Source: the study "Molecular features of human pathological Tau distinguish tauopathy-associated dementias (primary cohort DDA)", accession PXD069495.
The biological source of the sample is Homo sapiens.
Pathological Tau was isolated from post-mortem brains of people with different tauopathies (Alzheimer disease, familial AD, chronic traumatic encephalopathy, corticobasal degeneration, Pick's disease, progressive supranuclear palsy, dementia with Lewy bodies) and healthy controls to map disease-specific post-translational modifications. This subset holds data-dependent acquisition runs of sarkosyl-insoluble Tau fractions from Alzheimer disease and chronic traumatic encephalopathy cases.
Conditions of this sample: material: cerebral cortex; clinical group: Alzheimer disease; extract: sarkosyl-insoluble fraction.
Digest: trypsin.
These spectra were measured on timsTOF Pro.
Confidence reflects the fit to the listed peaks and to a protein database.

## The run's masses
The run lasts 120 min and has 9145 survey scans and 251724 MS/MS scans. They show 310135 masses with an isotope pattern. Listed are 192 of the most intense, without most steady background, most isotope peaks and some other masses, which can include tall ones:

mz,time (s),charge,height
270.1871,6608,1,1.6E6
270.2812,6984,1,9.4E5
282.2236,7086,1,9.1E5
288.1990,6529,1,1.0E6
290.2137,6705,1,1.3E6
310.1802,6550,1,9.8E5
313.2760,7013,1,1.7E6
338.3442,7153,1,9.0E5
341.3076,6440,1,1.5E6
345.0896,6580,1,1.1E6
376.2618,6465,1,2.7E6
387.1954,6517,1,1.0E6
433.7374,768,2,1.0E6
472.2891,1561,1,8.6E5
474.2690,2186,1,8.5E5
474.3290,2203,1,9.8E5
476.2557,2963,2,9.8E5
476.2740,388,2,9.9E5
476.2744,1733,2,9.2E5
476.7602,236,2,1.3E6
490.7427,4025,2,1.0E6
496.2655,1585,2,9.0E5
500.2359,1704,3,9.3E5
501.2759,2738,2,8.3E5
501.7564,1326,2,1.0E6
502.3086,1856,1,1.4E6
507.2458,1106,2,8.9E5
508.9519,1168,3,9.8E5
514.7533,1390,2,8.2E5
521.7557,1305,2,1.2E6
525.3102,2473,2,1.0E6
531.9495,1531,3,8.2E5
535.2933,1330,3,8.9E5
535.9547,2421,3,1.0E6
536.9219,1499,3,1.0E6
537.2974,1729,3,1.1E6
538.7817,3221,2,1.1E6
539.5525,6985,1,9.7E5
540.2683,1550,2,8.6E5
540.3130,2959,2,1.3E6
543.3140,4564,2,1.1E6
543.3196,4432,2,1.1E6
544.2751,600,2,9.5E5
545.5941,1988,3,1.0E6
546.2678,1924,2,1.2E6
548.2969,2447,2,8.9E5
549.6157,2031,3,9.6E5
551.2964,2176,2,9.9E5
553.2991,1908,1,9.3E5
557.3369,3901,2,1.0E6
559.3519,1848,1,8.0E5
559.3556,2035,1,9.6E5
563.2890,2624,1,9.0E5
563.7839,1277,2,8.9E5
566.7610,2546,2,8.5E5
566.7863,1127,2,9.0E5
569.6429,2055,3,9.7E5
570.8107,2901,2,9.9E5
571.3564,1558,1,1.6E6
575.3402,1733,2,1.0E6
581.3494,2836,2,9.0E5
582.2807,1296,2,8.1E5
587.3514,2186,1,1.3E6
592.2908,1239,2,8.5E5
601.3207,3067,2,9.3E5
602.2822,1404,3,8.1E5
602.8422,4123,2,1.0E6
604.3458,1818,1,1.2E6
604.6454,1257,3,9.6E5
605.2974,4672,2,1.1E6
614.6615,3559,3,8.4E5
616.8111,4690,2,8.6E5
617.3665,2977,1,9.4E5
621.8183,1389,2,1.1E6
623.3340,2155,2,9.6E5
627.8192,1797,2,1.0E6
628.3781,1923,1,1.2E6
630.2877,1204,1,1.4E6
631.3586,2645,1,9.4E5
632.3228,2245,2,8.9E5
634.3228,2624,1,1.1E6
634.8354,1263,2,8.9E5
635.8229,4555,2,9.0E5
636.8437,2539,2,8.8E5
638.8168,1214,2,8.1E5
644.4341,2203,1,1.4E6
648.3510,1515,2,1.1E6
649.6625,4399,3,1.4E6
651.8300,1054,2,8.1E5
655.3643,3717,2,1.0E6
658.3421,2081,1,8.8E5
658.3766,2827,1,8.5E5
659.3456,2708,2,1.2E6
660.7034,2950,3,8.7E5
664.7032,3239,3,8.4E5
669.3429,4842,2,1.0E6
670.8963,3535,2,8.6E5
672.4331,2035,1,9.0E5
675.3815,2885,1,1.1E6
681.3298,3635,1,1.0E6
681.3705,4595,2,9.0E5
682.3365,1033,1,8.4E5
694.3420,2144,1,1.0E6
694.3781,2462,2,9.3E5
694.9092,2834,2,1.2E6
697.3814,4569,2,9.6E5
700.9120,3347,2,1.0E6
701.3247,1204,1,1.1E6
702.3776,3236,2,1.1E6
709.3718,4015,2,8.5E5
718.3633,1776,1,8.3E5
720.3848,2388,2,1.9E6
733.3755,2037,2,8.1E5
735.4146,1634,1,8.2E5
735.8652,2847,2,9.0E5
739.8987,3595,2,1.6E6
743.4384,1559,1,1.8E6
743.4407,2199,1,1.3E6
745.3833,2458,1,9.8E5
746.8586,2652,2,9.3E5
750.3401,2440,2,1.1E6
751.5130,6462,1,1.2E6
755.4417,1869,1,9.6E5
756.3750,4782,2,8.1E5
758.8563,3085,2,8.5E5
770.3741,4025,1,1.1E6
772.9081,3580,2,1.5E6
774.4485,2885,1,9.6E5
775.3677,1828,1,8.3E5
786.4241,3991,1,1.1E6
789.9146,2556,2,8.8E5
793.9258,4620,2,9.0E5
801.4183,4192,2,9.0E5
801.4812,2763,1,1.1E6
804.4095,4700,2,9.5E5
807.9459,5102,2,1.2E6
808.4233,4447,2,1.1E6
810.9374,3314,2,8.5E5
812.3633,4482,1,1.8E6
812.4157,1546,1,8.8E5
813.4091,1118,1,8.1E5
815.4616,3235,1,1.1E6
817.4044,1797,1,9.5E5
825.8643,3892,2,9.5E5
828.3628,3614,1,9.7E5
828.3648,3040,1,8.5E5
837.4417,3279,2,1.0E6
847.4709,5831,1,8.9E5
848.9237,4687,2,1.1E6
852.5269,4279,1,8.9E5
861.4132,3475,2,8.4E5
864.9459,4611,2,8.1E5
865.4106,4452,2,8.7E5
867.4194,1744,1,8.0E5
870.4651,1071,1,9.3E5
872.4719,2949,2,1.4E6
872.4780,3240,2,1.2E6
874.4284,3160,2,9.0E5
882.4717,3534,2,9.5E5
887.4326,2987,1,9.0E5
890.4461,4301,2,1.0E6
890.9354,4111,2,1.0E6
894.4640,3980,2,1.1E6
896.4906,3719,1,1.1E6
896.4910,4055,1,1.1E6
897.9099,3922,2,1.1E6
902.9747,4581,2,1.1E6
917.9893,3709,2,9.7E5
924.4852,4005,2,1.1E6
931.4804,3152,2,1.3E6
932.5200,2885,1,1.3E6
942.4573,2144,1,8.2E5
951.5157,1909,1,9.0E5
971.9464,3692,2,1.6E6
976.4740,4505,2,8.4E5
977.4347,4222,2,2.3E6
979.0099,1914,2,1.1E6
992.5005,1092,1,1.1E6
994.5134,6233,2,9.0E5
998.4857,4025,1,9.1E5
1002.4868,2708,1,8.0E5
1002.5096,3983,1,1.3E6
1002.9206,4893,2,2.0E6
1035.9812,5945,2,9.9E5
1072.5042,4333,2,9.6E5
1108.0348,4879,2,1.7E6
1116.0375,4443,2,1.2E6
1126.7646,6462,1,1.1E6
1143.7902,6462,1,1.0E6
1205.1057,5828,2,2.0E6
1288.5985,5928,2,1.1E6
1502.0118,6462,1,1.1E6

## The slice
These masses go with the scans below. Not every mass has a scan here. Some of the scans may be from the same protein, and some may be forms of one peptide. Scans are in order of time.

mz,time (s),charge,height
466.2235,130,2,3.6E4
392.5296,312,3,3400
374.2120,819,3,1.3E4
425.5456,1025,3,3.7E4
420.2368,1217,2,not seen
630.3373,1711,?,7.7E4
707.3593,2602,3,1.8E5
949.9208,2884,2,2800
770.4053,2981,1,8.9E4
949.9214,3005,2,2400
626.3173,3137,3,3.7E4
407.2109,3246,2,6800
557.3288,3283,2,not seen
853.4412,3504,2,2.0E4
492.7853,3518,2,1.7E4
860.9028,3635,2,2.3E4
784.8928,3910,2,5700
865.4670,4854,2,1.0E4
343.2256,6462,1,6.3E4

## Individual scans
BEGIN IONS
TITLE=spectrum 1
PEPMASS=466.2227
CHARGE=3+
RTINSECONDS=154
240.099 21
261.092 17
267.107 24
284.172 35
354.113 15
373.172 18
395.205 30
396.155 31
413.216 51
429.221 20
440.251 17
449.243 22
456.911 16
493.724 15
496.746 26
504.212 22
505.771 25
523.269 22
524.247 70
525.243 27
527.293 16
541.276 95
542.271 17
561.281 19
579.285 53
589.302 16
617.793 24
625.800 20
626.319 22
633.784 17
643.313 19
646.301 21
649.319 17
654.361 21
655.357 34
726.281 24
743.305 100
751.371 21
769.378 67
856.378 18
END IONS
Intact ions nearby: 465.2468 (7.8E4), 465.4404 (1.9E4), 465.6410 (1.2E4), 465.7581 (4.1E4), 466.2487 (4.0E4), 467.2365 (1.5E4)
Peak assignments:
284.172,y2
413.216,y3
541.276,y4
654.361,y5
769.378,y6
449.243,y7^2+
579.285,y9^2+
643.313,y10^2+
240.099,b2
743.305,b6
856.378,b7
395.205,y3-H2O
523.269,y4-H2O
524.247,y4-NH3
751.371,y6-H2O
354.113,b3-NH3
726.281,b6-NH3
261.092,int. ME
267.107,int. EH
373.172,int. EKD
504.212,int. MEKD
Ranking:
  [-18.0106]-EQMEKDIQEHK (strong)
Protein: Disks large homolog 2 (DLG2, Q15700) (or a close relative)

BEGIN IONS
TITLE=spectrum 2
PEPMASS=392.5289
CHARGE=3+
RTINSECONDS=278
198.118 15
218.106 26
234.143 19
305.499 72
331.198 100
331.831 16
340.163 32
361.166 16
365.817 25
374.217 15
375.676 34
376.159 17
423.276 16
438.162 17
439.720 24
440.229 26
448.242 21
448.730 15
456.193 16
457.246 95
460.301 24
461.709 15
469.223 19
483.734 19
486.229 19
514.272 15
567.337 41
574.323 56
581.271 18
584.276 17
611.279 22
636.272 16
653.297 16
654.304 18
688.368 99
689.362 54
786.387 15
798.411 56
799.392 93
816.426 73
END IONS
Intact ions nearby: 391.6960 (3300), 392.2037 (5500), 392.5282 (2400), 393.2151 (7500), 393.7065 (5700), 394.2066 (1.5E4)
Peak assignments:
234.143,y2
331.198,y3
574.323,y5
688.368,y6
816.426,y7
457.246,y8^2+
798.411,y7-H2O
799.392,y7-NH3
448.242,y8-H2O^2+
448.730,y8-NH3^2+
340.163,int. PQN
Ranking:
  FDPQNDKPSK (very strong)
Protein: Actin-related protein 2/3 complex subunit 3 (ARPC3, O15145)

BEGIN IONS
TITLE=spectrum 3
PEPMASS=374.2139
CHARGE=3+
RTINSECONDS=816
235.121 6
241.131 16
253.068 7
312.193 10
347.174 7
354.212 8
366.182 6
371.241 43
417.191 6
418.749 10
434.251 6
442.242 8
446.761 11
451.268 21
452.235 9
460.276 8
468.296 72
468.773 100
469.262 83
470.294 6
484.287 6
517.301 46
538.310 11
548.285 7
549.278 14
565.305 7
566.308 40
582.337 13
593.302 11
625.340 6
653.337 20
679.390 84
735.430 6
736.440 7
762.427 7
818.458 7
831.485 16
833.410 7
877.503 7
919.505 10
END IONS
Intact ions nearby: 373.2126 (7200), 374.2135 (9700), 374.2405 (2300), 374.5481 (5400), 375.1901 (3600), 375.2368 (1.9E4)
Peak assignments: nothing assigned
Ranking: none found

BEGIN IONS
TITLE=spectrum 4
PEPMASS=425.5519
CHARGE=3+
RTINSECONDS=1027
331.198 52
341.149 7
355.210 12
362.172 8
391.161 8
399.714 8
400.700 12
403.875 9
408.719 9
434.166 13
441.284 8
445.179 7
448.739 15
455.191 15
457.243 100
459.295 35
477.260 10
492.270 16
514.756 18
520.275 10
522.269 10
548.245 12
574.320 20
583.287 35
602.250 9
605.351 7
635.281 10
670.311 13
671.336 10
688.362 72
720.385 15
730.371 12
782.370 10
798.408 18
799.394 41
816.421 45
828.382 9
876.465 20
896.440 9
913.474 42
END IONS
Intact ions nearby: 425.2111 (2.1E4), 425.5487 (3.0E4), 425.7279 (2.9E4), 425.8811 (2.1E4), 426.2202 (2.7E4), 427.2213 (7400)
Compared with scan 2, the neutral mass is about 99.07 Da heavier. Recurring here: that scan's y3, y5, y6, y7 and y8^2+.
Peak assignments:
331.198,y3
459.295,y4
574.320,y5
688.362,y6
816.421,y7
408.719,y7^2+
913.474,y8
457.243,y8^2+
514.756,y9^2+
362.172,b3
441.284,y4-H2O
671.336,y6-NH3
798.408,y7-H2O
799.394,y7-NH3
399.714,y7-H2O^2+
896.440,y8-NH3
455.191,int. DPQN
583.287,int. PQNDK
Ranking:
  VFDPQNDKPSK (very strong)
Protein: Actin-related protein 2/3 complex subunit 3 (ARPC3, O15145)

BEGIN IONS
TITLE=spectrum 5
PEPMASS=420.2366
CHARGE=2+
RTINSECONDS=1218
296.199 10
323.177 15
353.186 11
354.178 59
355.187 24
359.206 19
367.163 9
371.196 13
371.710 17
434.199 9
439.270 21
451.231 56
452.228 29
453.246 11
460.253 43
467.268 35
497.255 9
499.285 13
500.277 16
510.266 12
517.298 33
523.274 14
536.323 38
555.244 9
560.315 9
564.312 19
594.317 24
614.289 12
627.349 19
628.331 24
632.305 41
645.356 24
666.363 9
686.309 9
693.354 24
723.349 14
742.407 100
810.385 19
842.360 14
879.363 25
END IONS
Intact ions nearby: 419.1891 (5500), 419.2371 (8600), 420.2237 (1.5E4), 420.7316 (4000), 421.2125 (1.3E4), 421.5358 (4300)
Peak assignments:
517.298,y4
645.356,y5
742.407,y6
371.710,y6^2+
323.177,b3
451.231,b4
564.312,b5
693.354,b6
499.285,y4-H2O
500.277,y4-NH3
627.349,y5-H2O
628.331,y5-NH3
434.199,b4-NH3
354.178,int. PQQ
Ranking:
  PPQQIEK (very strong)
Protein: F-actin-capping protein subunit beta (CAPZB, P47756)

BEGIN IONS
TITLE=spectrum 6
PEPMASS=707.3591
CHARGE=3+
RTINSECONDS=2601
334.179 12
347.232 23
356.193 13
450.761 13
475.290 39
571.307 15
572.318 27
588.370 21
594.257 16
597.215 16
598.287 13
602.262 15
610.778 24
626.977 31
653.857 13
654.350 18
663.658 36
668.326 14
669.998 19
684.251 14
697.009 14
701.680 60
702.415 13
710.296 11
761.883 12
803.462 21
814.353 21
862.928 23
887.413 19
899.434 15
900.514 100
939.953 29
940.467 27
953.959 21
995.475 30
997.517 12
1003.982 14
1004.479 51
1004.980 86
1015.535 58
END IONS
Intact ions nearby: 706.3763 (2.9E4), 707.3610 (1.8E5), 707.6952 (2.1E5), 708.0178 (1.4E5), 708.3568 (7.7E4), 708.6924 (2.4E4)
Peak assignments:
347.232,y3
475.290,y4
588.370,y5
702.415,y6
803.462,y7
900.514,y8
450.761,y8^2+
1015.535,y9
572.318,y10^2+
653.857,y11^2+
761.883,y13^2+
862.928,y15^2+
939.953,y17^2+
626.977,y17^3+
1003.982,y18^2+
598.287,b6
814.353,b8
610.778,b11^2+
887.413,b16^2+
997.517,y9-H2O
995.475,y18-NH3^2+
710.296,b7-NH3
602.262,b11-NH3^2+
701.680,precursor-NH3^3+
356.193,int. NIQ
Ranking:
  LQT[-18.0106]ASDESYKDPTNIQLSK (moderate)
  LQTAS[-18.0106]DESYKDPTNIQLSK (very weak)
  LQTASD[-18.0106]ESYKDPTNIQLSK (very weak)
Protein: a variant or close relative of Spectrin alpha chain, non-erythrocytic 1 (SPTAN1, Q13813)

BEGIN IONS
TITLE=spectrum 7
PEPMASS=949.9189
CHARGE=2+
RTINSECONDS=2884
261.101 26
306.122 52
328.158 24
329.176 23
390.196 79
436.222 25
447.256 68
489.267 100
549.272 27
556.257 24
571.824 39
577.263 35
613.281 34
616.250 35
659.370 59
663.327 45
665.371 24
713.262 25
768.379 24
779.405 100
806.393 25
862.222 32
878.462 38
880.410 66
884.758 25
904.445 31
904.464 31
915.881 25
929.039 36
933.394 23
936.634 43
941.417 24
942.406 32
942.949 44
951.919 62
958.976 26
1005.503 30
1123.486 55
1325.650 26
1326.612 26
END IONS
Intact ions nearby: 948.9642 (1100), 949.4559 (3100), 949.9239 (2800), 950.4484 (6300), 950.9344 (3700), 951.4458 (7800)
Peak assignments:
390.196,y4
489.267,y5
659.370,y7
904.464,y10
1005.503,y11
616.250,b6
713.262,b7-H2O
261.101,a3
941.417,precursor-NH3^2+
328.158,int. QAQ
Ranking:
  GGC[+71.0371]QAQDYTGGMGIVN[+0.9840]GAK (very weak)
Protein: Adipocyte enhancer-binding protein 1 (AEBP1, Q8IUX7), if the peptide is right

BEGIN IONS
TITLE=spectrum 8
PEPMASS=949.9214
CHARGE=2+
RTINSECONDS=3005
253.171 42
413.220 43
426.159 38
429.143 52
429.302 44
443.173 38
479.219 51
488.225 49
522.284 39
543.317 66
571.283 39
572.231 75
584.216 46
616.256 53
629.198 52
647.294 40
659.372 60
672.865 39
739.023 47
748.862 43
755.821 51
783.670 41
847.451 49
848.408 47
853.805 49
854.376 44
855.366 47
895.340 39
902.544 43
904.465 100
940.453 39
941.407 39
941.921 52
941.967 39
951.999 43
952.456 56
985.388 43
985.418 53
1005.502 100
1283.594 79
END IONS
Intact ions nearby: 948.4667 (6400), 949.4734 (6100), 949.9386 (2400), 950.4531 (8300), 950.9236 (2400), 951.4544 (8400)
Peak assignments:
659.372,y7
1005.502,y11
1283.594,y13
616.256,b6
941.407,precursor-NH3^2+
Ranking:
  GGC[+71.0371]QAQDYTGGMGIVN[+0.9840]GAK (very weak)
Protein: Adipocyte enhancer-binding protein 1 (AEBP1, Q8IUX7), if the peptide is right

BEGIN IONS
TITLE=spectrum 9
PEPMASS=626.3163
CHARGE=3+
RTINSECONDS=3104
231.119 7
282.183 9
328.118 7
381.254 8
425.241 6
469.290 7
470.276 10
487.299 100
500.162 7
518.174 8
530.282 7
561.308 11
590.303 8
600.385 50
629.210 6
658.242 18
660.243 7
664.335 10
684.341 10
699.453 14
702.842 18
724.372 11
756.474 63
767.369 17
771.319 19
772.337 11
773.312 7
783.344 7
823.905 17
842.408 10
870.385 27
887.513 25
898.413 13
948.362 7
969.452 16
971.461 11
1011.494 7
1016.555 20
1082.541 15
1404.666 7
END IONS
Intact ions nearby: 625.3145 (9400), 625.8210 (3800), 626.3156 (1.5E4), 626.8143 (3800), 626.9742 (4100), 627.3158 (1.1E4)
Peak assignments:
487.299,y4
600.385,y5
699.453,y6
756.474,y7
887.513,y8
1016.555,y9
1404.666,y13
702.842,y13^2+
767.369,y14^2+
823.905,y15^2+
231.119,b2
469.290,y4-H2O
470.276,y4-NH3
Ranking:
  VMLEGDSEEMGVIPSKR (very strong)
Protein: Disks large homolog 2 (DLG2, Q15700)

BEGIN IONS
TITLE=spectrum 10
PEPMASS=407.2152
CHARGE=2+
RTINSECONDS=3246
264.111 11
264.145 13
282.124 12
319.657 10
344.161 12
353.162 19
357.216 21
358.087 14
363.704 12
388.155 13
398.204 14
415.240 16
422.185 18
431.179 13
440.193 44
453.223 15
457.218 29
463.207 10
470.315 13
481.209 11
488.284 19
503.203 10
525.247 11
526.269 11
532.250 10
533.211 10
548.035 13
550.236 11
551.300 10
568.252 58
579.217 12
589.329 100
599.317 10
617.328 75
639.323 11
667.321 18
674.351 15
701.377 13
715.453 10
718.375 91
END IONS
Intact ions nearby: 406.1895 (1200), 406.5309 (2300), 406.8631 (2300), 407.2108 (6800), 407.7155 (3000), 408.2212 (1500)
Peak assignments:
589.329,y6
363.704,y7^2+
282.124,b3
440.193,b5
568.252,b6
667.321,b7
357.216,y3-NH3
264.111,b3-H2O
422.185,b5-H2O
550.236,b6-H2O
639.323,a7
398.204,precursor-H2O^2+
344.161,int. GSAQ
353.162,int. HGSA
Ranking:
  SHGSAQVK (very strong)
Protein: Hemoglobin subunit alpha (HBA1, P69905) (or a close relative)

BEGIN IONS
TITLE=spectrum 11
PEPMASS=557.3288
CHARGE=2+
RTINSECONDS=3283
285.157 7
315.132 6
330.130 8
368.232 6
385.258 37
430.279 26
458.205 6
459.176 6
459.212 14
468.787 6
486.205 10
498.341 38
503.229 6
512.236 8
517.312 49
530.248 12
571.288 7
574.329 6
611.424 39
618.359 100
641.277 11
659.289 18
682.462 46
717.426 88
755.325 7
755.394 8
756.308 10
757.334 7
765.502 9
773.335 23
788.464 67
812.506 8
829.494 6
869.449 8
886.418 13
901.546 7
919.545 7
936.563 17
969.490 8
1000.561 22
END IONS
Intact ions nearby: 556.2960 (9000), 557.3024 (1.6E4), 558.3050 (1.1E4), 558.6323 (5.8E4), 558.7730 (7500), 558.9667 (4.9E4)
Peak assignments:
385.258,y3
498.341,y4
611.424,y5
682.462,y6
829.494,y7
1000.561,y9
285.157,b3
503.229,b5
368.232,y3-NH3
765.502,y7-CH4SO
936.563,y9-CH4SO
486.205,b5-NH3
Ranking:
  IGNM[+15.9949]ALLPIR (very strong)
Protein: Actin-related protein 2/3 complex subunit 3 (ARPC3, O15145)

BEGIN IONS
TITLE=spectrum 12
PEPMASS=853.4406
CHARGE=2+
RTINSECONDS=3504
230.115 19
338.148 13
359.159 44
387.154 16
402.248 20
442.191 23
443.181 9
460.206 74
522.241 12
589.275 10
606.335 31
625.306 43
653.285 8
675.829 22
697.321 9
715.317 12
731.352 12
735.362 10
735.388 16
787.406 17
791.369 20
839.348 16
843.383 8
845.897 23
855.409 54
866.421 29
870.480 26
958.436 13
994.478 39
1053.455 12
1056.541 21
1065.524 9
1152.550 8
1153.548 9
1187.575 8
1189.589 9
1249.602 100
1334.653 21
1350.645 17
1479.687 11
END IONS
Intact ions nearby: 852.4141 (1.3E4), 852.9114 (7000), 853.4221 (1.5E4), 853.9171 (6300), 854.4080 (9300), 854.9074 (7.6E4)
Peak assignments: nothing assigned
Ranking: no peptide assigned

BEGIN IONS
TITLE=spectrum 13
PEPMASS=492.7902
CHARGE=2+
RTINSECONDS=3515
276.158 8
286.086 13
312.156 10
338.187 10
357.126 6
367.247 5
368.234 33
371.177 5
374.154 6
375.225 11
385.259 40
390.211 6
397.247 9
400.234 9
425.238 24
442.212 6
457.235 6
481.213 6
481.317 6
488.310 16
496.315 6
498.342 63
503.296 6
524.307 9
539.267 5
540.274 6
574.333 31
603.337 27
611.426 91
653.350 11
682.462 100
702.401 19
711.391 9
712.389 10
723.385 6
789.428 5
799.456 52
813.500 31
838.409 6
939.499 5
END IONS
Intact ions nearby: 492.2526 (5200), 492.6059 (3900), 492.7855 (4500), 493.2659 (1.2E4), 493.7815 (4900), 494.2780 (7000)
Relative to scan 11, the neutral mass is about 129.08 Da lighter. The peaks in common include that scan's y3, y4, y5 and y6. Moved by the same mass: that scan's b5 to 374.154 (b4 here).
Peak assignments:
385.259,y3
498.342,y4
611.426,y5
682.462,y6
813.500,y7
374.154,b4
367.247,y3-H2O
368.234,y3-NH3
481.317,y4-NH3
286.086,b3-NH3
357.126,b4-NH3
Ranking:
  GNMALLPIR (very strong)
Protein: Actin-related protein 2/3 complex subunit 3 (ARPC3, O15145)

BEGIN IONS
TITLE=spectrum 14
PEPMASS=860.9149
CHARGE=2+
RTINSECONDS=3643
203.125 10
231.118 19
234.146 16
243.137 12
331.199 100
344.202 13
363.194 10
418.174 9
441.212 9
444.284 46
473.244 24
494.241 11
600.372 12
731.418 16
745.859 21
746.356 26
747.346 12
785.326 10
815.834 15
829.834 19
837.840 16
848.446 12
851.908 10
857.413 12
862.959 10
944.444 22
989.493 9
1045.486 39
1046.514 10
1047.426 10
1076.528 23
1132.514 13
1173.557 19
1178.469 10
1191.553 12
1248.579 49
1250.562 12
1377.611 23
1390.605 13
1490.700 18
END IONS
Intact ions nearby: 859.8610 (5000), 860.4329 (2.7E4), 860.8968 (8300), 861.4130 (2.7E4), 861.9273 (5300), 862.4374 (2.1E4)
Relative to scan 9, the neutral mass is about 156.11 Da lighter. The peaks in common include that scan's b2. Shifted by that mass, divided by the ion's charge: scan 9's y5 to 444.284 (y4 here), y7 to 600.372 (y6 here), y8 to 731.418 (y7 here), y13 to 1248.579 (y12 here), y15^2+ to 745.859 (y14^2+ here).
Peak assignments:
234.146,y2
331.199,y3
444.284,y4
600.372,y6
731.418,y7
989.493,y9
1076.528,y10
1191.553,y11
1248.579,y12
1377.611,y13
1490.700,y14
745.859,y14^2+
231.118,b2
344.202,b3
473.244,b4
1178.469,b11
1390.605,b13
1173.557,y11-H2O
851.908,precursor-H2O^2+
746.356,y14^2+ isotope
Ranking:
  VMLEGDSEEMGVIPSK (very strong)
Protein: Disks large homolog 2 (DLG2, Q15700)

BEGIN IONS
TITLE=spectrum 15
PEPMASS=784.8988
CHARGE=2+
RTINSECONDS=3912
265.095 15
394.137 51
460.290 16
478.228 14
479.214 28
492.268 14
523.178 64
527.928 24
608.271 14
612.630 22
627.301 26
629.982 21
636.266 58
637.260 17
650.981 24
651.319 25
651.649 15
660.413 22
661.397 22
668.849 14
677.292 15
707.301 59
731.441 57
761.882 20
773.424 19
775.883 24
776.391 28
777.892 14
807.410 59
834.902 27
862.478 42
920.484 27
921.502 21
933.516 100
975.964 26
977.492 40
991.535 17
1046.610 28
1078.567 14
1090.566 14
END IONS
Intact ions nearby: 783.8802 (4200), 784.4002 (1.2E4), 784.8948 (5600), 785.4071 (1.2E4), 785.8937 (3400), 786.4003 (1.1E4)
Peak assignments:
478.228,y4
977.492,y9
1090.566,y10
479.214,b4
775.883,precursor-H2O^2+
776.391,precursor-NH3^2+
Ranking:
  TEFTLTEAVVESSR (weak)
Protein: Telomeric repeat-binding factor 2 (TERF2, Q15554), if the peptide is right

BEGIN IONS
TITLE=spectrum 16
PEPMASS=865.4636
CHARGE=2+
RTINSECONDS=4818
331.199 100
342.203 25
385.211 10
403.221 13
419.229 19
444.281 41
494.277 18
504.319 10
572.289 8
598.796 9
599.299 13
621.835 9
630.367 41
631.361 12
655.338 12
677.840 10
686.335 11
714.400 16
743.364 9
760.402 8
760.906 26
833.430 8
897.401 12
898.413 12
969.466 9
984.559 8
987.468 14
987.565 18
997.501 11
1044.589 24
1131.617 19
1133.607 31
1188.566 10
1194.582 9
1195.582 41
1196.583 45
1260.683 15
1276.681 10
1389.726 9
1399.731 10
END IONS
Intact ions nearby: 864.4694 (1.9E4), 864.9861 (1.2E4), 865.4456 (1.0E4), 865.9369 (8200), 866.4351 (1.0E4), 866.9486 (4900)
Peak assignments:
331.199,y3
444.281,y4
630.367,y5
987.565,y8
494.277,y8^2+
1044.589,y9
1131.617,y10
342.203,b3
599.299,b5
686.335,b6
743.364,b7
987.468,b9
1399.731,b12
621.835,y11-NH3^2+
969.466,b9-H2O
Ranking:
  VIEEQSGPFIWIPSK (very strong)
Protein: Disks large homolog 2 (DLG2, Q15700)

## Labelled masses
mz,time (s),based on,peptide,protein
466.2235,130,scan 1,[-18.0106]-EQMEKDIQEHK,DLG2 (or a close relative)
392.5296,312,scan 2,FDPQNDKPSK,ARPC3
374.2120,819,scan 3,not assigned,-
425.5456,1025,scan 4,VFDPQNDKPSK,ARPC3
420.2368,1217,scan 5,PPQQIEK,CAPZB
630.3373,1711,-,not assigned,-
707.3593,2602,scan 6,LQT[-18.0106]ASDESYKDPTNIQLSK (site uncertain),a variant or close relative of SPTAN1
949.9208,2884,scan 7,GGC[+71.0371]QAQDYTGGMGIVN[+0.9840]GAK (only a guess),"AEBP1, if the peptide is right"
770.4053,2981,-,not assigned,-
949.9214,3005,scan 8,GGC[+71.0371]QAQDYTGGMGIVN[+0.9840]GAK (only a guess),"AEBP1, if the peptide is right"
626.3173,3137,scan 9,VMLEGDSEEMGVIPSKR,DLG2
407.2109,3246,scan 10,SHGSAQVK,HBA1 (or a close relative)
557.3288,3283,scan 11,IGNM[+15.9949]ALLPIR,ARPC3
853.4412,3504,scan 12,not assigned,-
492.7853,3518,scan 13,GNMALLPIR,ARPC3
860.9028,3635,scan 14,VMLEGDSEEMGVIPSK,DLG2
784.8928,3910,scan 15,TEFTLTEAVVESSR (uncertain),"TERF2, if the peptide is right"
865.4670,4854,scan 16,VIEEQSGPFIWIPSK,DLG2
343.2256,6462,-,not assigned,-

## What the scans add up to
- Scans 1, 9, 14 and 16: 4 peptides of Disks large homolog 2 (DLG2, Q15700). These scans cover residues 584-600, 733-743 and 853-867 of its 870 residues. 1 of the peptides could also come from a close relative.
- Scans 2, 4, 11 and 13: 4 peptides of Actin-related protein 2/3 complex subunit 3 (ARPC3, O15145). These scans cover residues 16-25 and 148-158 of its 178 residues.